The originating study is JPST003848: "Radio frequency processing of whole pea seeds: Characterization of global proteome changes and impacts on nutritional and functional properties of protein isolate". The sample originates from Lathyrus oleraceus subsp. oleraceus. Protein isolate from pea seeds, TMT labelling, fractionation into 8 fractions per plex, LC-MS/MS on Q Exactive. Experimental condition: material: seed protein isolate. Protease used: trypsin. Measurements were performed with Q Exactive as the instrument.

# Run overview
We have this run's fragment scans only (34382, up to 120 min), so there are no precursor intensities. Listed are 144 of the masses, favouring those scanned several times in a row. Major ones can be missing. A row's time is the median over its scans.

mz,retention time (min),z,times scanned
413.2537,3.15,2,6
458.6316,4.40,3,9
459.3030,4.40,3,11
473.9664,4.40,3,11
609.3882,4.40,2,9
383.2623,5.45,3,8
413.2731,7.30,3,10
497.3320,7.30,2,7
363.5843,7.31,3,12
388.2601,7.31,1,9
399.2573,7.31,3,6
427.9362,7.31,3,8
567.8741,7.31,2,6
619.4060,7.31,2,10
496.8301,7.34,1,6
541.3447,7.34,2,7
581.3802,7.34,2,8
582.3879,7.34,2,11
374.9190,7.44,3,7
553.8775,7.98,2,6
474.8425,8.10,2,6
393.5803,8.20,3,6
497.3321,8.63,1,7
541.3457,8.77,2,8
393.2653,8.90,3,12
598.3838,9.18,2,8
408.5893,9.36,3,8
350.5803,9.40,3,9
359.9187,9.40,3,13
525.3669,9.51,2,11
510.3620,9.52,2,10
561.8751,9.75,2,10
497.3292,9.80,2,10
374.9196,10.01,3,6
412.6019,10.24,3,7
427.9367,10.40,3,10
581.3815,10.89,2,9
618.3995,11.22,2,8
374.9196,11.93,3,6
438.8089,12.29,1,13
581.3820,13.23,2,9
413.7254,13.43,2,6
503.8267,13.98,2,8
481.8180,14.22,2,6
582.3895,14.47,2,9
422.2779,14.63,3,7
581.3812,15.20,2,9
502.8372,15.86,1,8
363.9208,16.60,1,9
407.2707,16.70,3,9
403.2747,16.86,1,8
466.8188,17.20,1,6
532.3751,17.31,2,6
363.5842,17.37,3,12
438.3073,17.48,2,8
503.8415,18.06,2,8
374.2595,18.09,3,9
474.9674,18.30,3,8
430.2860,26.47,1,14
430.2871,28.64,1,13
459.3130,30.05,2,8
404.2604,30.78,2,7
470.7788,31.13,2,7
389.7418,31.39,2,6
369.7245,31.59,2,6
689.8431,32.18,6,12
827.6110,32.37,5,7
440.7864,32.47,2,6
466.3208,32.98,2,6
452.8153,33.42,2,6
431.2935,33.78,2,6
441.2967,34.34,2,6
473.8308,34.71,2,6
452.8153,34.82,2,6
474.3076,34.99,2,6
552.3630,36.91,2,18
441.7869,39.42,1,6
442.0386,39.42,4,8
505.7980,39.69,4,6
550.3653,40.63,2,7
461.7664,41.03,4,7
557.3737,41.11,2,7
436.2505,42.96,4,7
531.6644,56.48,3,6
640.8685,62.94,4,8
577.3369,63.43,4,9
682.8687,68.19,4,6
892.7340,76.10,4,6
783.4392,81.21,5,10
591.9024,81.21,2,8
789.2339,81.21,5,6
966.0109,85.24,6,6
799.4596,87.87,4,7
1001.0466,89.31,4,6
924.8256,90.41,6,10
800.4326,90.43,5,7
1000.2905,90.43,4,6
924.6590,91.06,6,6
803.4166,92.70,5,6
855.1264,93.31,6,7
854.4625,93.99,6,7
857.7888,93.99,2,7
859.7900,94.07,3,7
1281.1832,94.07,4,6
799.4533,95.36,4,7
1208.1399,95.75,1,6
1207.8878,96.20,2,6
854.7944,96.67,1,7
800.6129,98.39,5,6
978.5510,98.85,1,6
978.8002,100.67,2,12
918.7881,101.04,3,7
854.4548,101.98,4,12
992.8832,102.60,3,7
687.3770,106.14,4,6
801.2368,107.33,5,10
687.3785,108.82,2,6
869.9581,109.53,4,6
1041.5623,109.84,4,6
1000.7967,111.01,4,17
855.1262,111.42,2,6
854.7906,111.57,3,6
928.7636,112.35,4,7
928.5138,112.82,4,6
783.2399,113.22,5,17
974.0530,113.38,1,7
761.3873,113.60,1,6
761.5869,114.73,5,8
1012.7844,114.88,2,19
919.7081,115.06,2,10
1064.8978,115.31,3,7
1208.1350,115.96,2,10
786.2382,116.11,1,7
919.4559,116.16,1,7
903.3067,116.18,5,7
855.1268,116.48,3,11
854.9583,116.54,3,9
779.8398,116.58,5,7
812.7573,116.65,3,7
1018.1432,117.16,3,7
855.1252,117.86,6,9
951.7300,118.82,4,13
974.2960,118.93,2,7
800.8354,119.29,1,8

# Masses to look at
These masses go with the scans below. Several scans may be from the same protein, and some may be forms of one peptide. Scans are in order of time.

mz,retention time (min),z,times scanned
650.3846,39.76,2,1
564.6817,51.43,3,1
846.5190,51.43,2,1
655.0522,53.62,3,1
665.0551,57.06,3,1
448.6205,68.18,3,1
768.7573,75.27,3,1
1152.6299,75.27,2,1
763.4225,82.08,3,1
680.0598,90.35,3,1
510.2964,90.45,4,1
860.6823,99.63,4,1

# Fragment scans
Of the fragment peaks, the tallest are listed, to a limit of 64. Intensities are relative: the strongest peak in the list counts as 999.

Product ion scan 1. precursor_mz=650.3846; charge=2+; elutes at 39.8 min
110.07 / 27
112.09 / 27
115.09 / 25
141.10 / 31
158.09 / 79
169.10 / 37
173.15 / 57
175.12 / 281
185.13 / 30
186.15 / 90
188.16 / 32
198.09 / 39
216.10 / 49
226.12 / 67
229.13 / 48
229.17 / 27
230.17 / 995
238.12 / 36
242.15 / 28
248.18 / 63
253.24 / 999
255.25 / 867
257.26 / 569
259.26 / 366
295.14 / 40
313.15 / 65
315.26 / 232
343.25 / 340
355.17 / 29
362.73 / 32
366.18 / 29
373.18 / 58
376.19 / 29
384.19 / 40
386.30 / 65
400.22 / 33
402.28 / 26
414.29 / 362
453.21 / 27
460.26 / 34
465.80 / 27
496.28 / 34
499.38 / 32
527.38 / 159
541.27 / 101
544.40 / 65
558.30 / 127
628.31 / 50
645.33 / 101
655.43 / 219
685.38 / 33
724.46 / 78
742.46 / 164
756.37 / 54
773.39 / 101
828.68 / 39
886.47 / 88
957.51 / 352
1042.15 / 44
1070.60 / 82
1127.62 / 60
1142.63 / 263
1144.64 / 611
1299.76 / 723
Marked peaks: 112.09: imm. R-NH3; 158.09: y1-NH3+; 175.12: y1+; 198.09: internal-AGS-H2O; 216.10: internal-AGS; 226.12: internal-PAG; 229.13: y2-NH3+; 230.17: intact tag; 295.14: internal-QSP-H2O; 313.15: internal-QSP; 315.26: a1+; 343.25: b1+; 373.18: y4-NH3+; 384.19: internal-QSPA; 386.30: a2+; 400.22: internal-ALQS; 414.29: b2+; 499.38: a3+; 527.38: b3+; 541.27: y6-NH3+; 558.30: y6+; 628.31: y7-NH3+; 645.33: y7+; 655.43: b4+; 724.46: b5-H2O+; 742.46: b5+; 756.37: y8-NH3+; 773.39: y8+; 886.47: y9+; 957.51: y10+; 1299.76: p+
Assignment: [TMT6plex]-IALQSPAGSAR [confident, 99%]
From: ATP-dependent Clp protease proteolytic subunit (KIW84_042131, A0A9D4XC21)

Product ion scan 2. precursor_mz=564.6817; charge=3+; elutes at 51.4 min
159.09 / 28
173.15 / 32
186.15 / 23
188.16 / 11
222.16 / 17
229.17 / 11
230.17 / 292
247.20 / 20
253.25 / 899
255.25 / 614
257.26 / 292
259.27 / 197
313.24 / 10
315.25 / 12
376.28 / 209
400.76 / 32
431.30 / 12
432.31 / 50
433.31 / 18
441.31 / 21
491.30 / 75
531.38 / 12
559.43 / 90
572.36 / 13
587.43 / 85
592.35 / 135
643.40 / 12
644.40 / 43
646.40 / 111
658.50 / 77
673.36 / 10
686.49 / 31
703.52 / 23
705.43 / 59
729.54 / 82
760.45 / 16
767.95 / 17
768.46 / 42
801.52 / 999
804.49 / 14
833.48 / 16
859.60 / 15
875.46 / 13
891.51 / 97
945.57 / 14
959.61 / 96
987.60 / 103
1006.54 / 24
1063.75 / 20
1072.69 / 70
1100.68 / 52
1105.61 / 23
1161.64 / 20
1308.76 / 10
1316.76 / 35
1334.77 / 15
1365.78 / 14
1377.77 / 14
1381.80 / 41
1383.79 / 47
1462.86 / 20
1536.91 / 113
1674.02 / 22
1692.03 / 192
Marked peaks: 159.09: imm. W; 230.17: intact tag; 376.28: y1+; 491.30: y2+; 559.43: a1+; 587.43: b1+; 592.35: y3+; 658.50: a2+; 686.49: b2+; 705.43: y4+; 801.52: b3+; 891.51: y5+; 959.61: a4+; 987.60: b4+; 1006.54: y6+; 1072.69: a5+; 1100.68: b5+; 1105.61: y7+; 1316.76: b7+; 1692.03: p+
Assignment: [TMT6plex]-K[TMT6plex]VDWLTDK[TMT6plex] [confident, 99%]
From: RNA helicase (KIW84_013648, Q8H1A5)

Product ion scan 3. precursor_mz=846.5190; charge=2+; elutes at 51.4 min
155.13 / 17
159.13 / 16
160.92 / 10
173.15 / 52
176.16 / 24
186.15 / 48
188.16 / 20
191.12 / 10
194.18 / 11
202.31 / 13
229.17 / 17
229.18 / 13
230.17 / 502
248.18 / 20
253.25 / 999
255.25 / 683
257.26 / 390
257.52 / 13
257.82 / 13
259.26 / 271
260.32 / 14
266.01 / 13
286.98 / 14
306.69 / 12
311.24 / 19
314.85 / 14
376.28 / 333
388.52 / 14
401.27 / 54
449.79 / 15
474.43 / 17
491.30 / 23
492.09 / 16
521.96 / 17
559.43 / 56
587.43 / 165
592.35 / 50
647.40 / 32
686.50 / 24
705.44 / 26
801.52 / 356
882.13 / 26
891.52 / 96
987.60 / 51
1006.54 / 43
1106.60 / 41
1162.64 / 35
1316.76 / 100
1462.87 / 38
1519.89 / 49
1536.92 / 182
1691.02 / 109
Same neutral mass as scan 2, in a different charge state and at about the same time. Shared peaks include scan 2's b4+, b7+, y1+, y2+, y3+, y4+, y5+ and y6+.
Marked peaks: 230.17: intact tag; 376.28: y1+; 491.30: y2+; 559.43: a1+; 587.43: b1+; 592.35: y3+; 686.50: b2+; 705.44: y4+; 801.52: b3+; 891.52: y5+; 987.60: b4+; 1006.54: y6+; 1316.76: b7+
Assignment: [TMT6plex]-K[TMT6plex]VDWLTDK[TMT6plex] [confident, 99%]
From: RNA helicase (KIW84_013648, Q8H1A5)

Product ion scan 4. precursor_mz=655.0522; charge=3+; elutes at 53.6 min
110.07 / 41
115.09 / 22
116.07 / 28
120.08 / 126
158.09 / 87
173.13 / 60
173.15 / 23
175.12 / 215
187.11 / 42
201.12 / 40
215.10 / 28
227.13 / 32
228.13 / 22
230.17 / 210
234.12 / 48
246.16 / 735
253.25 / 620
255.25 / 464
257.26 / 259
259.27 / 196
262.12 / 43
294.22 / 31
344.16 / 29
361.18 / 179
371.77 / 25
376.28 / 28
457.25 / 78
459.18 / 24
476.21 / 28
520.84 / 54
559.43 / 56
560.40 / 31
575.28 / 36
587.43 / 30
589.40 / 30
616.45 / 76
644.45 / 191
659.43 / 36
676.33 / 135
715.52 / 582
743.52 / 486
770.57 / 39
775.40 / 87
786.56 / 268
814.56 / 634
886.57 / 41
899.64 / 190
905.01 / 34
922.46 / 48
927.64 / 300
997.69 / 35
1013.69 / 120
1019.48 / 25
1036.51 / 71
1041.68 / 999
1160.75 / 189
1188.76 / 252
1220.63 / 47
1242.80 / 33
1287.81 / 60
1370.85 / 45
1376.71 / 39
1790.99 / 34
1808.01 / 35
Marked peaks: 120.08: imm. F; 158.09: y1-NH3+; 173.13: internal-VT-CO; 175.12: y1+; 187.11: internal-VD-CO; 201.12: internal-VT; 215.10: internal-VD; 228.13: internal-IN; 230.17: intact tag; 234.12: internal-NF-CO; 246.16: y2+; 262.12: internal-NF; 294.22: b1++; 344.16: y3-NH3+; 361.18: y3+; 459.18: y4-NH3+; 476.21: y4+; 559.43: a1+; 575.28: y5+; 587.43: b1+; 616.45: a2+; 644.45: b2+; 676.33: y6+; 715.52: a3+; 743.52: b3+; 775.40: y7+; 786.56: a4+; 814.56: b4+; 899.64: a5+; 922.46: y8+; 927.64: b5+; 1013.69: a6+; 1019.48: y9-NH3+; 1036.51: y9+; 1041.68: b6+; 1160.75: a7+; 1188.76: b7+; 1220.63: y11+; 1287.81: b8+; 1370.85: b9-H2O+; 1376.71: y13+
Assignment: [TMT6plex]-K[TMT6plex]GVAINFVTVDDAR [confident, 99%]
From: a variant or close relative of RNA helicase (KIW84_013648, Q8H1A5)

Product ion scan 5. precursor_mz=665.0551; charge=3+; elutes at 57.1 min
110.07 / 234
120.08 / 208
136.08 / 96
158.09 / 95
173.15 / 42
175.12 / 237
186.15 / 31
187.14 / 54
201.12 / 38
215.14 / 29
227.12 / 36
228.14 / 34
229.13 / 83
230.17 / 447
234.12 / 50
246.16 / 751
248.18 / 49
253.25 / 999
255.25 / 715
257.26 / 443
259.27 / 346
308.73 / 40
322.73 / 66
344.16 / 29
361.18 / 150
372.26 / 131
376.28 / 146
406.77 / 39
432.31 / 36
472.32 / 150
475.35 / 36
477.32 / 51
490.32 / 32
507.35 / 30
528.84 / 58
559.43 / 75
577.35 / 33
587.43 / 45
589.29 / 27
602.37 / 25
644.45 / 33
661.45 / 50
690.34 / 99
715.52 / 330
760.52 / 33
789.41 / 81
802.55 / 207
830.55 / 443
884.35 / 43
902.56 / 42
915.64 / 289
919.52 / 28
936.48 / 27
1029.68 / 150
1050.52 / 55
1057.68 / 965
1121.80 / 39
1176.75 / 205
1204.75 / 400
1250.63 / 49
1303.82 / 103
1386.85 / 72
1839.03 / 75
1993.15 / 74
Marked peaks: 120.08: imm. F; 158.09: y1-NH3+; 175.12: y1+; 187.14: internal-TL-CO; 201.12: internal-SI; 215.14: internal-TL; 229.13: y2-NH3+; 230.17: intact tag; 246.16: y2+; 322.73: b2++; 344.16: y3-NH3+; 361.18: y3+; 372.26: b3++; 406.77: b4-H2O++; 472.32: b5++; 559.43: a1+; 587.43: b1+; 589.29: y5+; 644.45: b2+; 690.34: y6+; 715.52: a3+; 789.41: y7+; 802.55: a4+; 830.55: b4+; 936.48: y8+; 1029.68: a6+; 1050.52: y9+; 1057.68: b6+; 1176.75: a7+; 1204.75: b7+; 1250.63: y11+; 1303.82: b8+; 1386.85: b9-H2O+; 1993.15: p+
Assignment: [TMT6plex]-K[TMT6plex]GVSINFVTLDDAR [confident, 99%]
From: a variant or close relative of RNA helicase (KIW84_013648, Q8H1A5)

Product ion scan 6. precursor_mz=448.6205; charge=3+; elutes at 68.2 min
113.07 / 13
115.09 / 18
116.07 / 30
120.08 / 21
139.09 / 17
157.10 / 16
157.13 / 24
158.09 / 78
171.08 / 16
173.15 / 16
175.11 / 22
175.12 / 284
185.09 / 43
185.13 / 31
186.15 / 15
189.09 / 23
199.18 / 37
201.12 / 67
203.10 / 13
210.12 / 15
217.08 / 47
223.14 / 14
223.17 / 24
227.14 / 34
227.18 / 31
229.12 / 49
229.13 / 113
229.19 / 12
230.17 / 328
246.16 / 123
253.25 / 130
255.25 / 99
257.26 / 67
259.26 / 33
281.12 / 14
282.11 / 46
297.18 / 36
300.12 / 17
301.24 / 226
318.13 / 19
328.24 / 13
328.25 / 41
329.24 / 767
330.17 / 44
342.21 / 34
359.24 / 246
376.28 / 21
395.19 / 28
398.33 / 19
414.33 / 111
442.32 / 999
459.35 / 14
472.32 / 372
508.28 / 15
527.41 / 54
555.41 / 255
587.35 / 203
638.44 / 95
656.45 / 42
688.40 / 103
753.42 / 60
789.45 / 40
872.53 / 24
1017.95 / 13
Marked peaks: 157.13: internal-LA-CO; 158.09: y1-NH3+; 175.11: internal-TT-CO; 175.12: y1+; 185.09: internal-TT-H2O; 185.13: internal-LA; 189.09: internal-TD-CO; 199.18: internal-LI-CO; 201.12: internal-DL-CO; 203.10: internal-TT; 217.08: internal-TD; 227.18: internal-LI; 229.12: internal-DL; 229.13: y2-NH3+; 230.17: intact tag; 246.16: y2+; 300.12: internal-TTD-H2O; 301.24: a1+; 318.13: internal-TTD; 329.24: b1+; 330.17: internal-TDL; 342.21: y3-NH3+; 359.24: y3+; 414.33: a2+; 442.32: b2+; 472.32: y4+; 527.41: a3+; 555.41: b3+; 587.35: y5+; 638.44: b4-H2O+; 656.45: b4+; 688.40: y6+; 789.45: y7+; 872.53: b6+
Assignment: [TMT6plex]-VLITTDLLAR [confident, 99%]
From: RNA helicase (KIW84_013648, Q8H1A5)

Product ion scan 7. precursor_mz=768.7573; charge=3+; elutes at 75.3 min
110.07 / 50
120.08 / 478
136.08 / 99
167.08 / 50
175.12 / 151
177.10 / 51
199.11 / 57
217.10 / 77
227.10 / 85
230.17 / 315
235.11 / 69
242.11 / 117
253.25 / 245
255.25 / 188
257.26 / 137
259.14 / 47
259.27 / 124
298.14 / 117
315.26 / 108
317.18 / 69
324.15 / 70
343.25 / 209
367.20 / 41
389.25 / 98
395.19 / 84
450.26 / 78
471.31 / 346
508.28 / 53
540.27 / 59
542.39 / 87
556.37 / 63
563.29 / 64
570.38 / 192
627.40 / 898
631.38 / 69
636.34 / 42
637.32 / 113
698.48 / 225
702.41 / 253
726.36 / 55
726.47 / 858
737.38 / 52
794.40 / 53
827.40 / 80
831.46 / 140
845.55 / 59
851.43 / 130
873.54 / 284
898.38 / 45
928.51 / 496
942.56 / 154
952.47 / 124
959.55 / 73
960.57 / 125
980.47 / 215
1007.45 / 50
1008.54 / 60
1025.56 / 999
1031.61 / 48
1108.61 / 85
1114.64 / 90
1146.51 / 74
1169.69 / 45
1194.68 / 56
Marked peaks: 120.08: imm. F; 175.12: y1+; 199.11: internal-PE-CO; 217.10: internal-FS-H2O; 227.10: internal-PE; 230.17: intact tag; 235.11: internal-FS; 259.14: y2-NH3+; 298.14: internal-PEA; 315.26: a1+; 324.15: internal-PPE; 343.25: b1+; 389.25: y3+; 395.19: internal-PPEA; 471.31: b2+; 508.28: internal-PPEAL; 540.27: internal-PEALE; 542.39: a3+; 570.38: b3+; 627.40: b4+; 631.38: y5+; 637.32: internal-PPEALE; 698.48: a5+; 702.41: y6+; 726.47: b5+; 831.46: y7+; 845.55: a6+; 873.54: b6+; 928.51: y8+; 942.56: b7-H2O+; 960.57: b7+; 1008.54: y9-NH3+; 1025.56: y9+; 1031.61: b8+; 1108.61: y10-CH4SO+; 1114.64: b9-H2O+
Assignment: [TMT6plex]-IQVGVFSATM[Oxidation]PPEALEITR [confident, 99%]
From: RNA helicase (KIW84_013648, Q8H1A5)
Further peaks fit a co-eluting peptide: [TMT6plex]-YGWTGGEIGFDTYFSM[Oxidation]AR (3+, m/z 768.36): 450.26: b2+; 636.34: b3+; 737.38: b4+; 794.40: b5+; 851.43: b6+; 980.47: b7+

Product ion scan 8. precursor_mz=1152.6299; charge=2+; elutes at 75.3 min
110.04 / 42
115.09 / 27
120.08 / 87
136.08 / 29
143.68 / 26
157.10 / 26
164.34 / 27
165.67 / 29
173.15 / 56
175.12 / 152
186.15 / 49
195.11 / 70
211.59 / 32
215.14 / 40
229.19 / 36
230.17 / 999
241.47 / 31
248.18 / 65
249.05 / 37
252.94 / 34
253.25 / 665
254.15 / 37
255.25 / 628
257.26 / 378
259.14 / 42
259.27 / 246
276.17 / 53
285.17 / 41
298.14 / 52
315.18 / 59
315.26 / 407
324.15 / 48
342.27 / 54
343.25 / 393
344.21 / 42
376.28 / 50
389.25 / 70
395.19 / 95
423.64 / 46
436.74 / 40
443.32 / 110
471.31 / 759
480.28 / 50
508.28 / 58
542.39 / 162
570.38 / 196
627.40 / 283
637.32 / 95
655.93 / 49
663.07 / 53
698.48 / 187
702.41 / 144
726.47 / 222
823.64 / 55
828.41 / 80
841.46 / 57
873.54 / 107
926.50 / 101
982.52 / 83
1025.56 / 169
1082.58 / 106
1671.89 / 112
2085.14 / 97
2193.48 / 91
The same neutral mass as scan 7, at another charge and at about the same time. The peaks in common include that scan's b3+, b4+, b5+, b6+, y1+, y3+, y6+ and y9+.
Marked peaks: 120.08: imm. F; 175.12: y1+; 230.17: intact tag; 259.14: y2-NH3+; 276.17: y2+; 298.14: internal-PEA; 315.26: a1+; 324.15: internal-PPE; 343.25: b1+; 389.25: y3+; 395.19: internal-PPEA; 443.32: a2+; 471.31: b2+; 508.28: internal-PPEAL; 542.39: a3+; 570.38: b3+; 627.40: b4+; 637.32: y11++; 698.48: a5+; 702.41: y6+; 726.47: b5+; 873.54: b6+; 1025.56: y9+
Assignment: [TMT6plex]-IQVGVFSATM[Oxidation]PPEALEITR [confident, 99%]
From: RNA helicase (KIW84_013648, Q8H1A5)

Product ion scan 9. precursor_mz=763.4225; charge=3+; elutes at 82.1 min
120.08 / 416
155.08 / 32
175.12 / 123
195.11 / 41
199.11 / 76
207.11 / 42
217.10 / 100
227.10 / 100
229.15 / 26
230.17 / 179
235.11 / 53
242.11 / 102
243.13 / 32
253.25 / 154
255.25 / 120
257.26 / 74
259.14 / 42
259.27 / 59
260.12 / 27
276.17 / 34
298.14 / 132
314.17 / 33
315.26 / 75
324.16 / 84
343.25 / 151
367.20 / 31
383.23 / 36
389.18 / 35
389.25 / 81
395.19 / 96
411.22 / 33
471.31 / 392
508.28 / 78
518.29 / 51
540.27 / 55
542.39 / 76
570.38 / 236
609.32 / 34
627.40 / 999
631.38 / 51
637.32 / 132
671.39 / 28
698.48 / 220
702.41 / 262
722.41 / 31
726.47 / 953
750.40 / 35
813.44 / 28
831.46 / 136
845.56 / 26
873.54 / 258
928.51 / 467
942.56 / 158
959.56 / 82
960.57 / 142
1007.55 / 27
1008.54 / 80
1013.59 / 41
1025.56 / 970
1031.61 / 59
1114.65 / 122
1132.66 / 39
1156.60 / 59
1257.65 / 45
Compared with scan 8, the neutral mass is about 16.00 Da lighter. Recurring here: scan 8's b4+, b5+, b6+, y1+, y2+, y3+, y6+ and y9+.
Marked peaks: 120.08: imm. F; 175.12: y1+; 195.11: internal-PP; 199.11: internal-PE-CO; 207.11: internal-FS-CO; 217.10: internal-FS-H2O; 227.10: internal-PE; 230.17: intact tag; 235.11: internal-FS; 242.11: internal-SAT-H2O; 243.13: internal-LE; 259.14: y2-NH3+; 260.12: internal-SAT; 276.17: y2+; 298.14: internal-PEA; 314.17: internal-EAL; 315.26: a1+; 324.16: internal-PPE; 343.25: b1+; 389.25: y3+; 395.19: internal-PPEA; 411.22: internal-PEAL; 471.31: b2+; 508.28: internal-PPEAL; 518.29: y4+; 540.27: internal-PEALE; 542.39: a3+; 570.38: b3+; 627.40: b4+; 631.38: y5+; 637.32: internal-PPEALE; 698.48: a5+; 702.41: y6+; 726.47: b5+; 813.44: y7-H2O+; 831.46: y7+; 873.54: b6+; 928.51: y8+; 942.56: b7-H2O+; 960.57: b7+; 1007.55: y9-H2O+; 1008.54: y9-NH3+; 1013.59: b8-H2O+; 1025.56: y9+; 1031.61: b8+; 1114.65: b9-H2O+; 1132.66: b9+; 1156.60: y10+; 1257.65: y11+
Assignment: [TMT6plex]-IQVGVFSATMPPEALEITR [confident, 99%]
From: RNA helicase (KIW84_013648, Q8H1A5)

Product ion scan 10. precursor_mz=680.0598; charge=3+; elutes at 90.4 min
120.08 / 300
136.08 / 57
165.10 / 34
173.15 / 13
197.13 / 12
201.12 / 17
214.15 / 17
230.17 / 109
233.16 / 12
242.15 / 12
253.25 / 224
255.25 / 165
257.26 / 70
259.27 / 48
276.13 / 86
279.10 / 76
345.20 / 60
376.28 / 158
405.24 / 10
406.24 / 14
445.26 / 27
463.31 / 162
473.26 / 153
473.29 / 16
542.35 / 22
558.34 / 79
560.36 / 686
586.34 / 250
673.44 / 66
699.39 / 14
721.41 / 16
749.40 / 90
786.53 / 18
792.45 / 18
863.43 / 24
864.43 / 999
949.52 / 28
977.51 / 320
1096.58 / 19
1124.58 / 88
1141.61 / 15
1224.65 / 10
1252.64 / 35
Marked peaks: 120.08: imm. F; 136.08: imm. Y; 214.15: internal-QI-CO; 230.17: intact tag; 242.15: internal-QI; 276.13: internal-FQ; 279.10: internal-YD; 345.20: b1+; 376.28: y1+; 445.26: a2+; 463.31: y2+; 473.26: b2+; 542.35: y3-H2O+; 558.34: a3+; 560.36: y3+; 586.34: b3+; 673.44: y4+; 721.41: a4+; 749.40: b4+; 786.53: y5+; 864.43: b5+; 949.52: a6+; 977.51: b6+; 1096.58: a7+; 1124.58: b7+; 1224.65: a8+; 1252.64: b8+
Assignment: [TMT6plex]-DQIYDIFQLLPSK[TMT6plex] [confident, 99%]
From: RNA helicase (KIW84_013648, Q8H1A5)

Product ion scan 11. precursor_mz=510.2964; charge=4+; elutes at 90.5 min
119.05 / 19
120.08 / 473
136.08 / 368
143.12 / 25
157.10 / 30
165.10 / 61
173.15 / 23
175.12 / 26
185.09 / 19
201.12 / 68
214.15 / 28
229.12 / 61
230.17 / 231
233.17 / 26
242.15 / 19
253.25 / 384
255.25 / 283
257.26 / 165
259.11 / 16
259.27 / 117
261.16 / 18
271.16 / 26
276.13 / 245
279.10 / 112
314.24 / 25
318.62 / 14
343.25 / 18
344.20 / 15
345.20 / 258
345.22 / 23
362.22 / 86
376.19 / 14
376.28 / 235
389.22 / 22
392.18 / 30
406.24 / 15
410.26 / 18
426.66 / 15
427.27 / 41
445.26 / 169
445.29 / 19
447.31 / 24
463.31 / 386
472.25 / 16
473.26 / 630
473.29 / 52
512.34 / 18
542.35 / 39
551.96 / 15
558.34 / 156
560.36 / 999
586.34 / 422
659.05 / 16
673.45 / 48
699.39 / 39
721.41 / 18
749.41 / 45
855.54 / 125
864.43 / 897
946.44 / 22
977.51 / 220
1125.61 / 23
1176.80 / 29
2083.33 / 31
Same neutral mass as scan 10, in a different charge state and at about the same time. Shared peaks include that scan's b3+, b4+, b5+, b6+, y1+, y2+, y3+ and y4+.
Marked peaks: 120.08: imm. F; 136.08: imm. Y; 157.10: internal-PS-CO; 185.09: internal-PS; 201.12: internal-DI-CO; 214.15: internal-QI-CO; 229.12: internal-DI; 230.17: intact tag; 233.17: internal-IF-CO; 242.15: internal-QI; 261.16: internal-IF; 276.13: internal-FQ; 279.10: internal-YD; 345.20: b1+; 376.19: internal-DIF; 376.28: y1+; 389.22: internal-IFQ; 392.18: internal-IYD; 445.26: a2+; 445.29: y2-H2O+; 463.31: y2+; 473.26: b2+; 542.35: y3-H2O+; 558.34: a3+; 560.36: y3+; 586.34: b3+; 673.45: y4+; 721.41: a4+; 749.41: b4+; 864.43: b5+; 977.51: b6+
Assignment: [TMT6plex]-DQIYDIFQLLPSK[TMT6plex] [confident, 99%]
From: RNA helicase (KIW84_013648, Q8H1A5)

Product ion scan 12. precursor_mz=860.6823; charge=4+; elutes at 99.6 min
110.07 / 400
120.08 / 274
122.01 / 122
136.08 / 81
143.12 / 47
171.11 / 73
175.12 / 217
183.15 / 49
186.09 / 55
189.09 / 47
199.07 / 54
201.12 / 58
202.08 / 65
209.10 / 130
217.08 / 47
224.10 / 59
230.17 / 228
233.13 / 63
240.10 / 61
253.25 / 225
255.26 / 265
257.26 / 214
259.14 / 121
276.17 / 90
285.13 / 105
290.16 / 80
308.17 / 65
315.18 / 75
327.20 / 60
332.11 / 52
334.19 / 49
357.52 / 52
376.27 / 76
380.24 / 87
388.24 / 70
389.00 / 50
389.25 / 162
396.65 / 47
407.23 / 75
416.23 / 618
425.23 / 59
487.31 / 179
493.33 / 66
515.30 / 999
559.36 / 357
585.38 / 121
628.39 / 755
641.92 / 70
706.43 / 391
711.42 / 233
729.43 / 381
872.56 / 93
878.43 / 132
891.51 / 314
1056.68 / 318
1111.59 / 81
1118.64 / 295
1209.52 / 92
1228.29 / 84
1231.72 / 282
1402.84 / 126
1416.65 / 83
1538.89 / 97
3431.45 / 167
Marked peaks: 110.07: imm. H; 120.08: imm. F; 143.12: internal-AV-CO; 171.11: internal-AV; 175.12: y1+; 186.09: internal-GQ; 189.09: internal-SE-CO; 199.07: internal-SE-H2O; 202.08: internal-NS; 209.10: internal-HA; 217.08: internal-SE; 230.17: intact tag; 259.14: y2-NH3+; 276.17: y2+; 285.13: internal-FH; 308.17: internal-HAV; 327.20: internal-VLGG; 332.11: internal-SED; 388.24: a2+; 389.25: y3+; 416.23: b2+; 487.31: a3+; 515.30: b3+; 559.36: y5+; 628.39: b4+; 706.43: y6+; 711.42: b5-H2O+; 729.43: b5+; 878.43: b6+; 891.51: y8+; 1118.64: y11+; 1231.72: y12+; 1538.89: y15+
Assignment: [+229.1629]-GEVLTC[+45.9877]SEDDNSDLFHAVLGGLGQFGIITR as its M+1 isotope [fairly confident, 85%]
From: cytokinin dehydrogenase (KIW84_050497, A0A9D5ACI4)

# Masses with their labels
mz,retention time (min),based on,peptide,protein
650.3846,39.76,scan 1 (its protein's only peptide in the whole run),[TMT6plex]-IALQSPAGSAR,ATP-dependent Clp protease proteolytic subunit (A0A9D4XC21) (rests on one peptide)
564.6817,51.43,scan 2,[TMT6plex]-K[TMT6plex]VDWLTDK[TMT6plex],RNA helicase (Q8H1A5)
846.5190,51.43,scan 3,[TMT6plex]-K[TMT6plex]VDWLTDK[TMT6plex],RNA helicase (Q8H1A5)
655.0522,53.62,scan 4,[TMT6plex]-K[TMT6plex]GVAINFVTVDDAR,a variant or close relative of RNA helicase (Q8H1A5)
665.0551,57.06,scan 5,[TMT6plex]-K[TMT6plex]GVSINFVTLDDAR,a variant or close relative of RNA helicase (Q8H1A5)
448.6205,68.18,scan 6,[TMT6plex]-VLITTDLLAR,RNA helicase (Q8H1A5)
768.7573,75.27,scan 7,[TMT6plex]-IQVGVFSATM[Oxidation]PPEALEITR,RNA helicase (Q8H1A5)
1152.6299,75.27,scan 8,[TMT6plex]-IQVGVFSATM[Oxidation]PPEALEITR,RNA helicase (Q8H1A5)
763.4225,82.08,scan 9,[TMT6plex]-IQVGVFSATMPPEALEITR,RNA helicase (Q8H1A5)
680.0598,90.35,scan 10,[TMT6plex]-DQIYDIFQLLPSK[TMT6plex],RNA helicase (Q8H1A5)
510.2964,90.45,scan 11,[TMT6plex]-DQIYDIFQLLPSK[TMT6plex],RNA helicase (Q8H1A5)
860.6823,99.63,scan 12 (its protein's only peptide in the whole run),[+229.1629]-GEVLTC[+45.9877]SEDDNSDLFHAVLGGLGQFGIITR as its M+1 isotope,cytokinin dehydrogenase (A0A9D5ACI4) (rests on one peptide)

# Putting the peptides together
- Scans 2, 3, 4, 5, 6, 7, 8, 9, 10 and 11: 6 peptides of RNA helicase (KIW84_013648, Q8H1A5) or of its close relatives.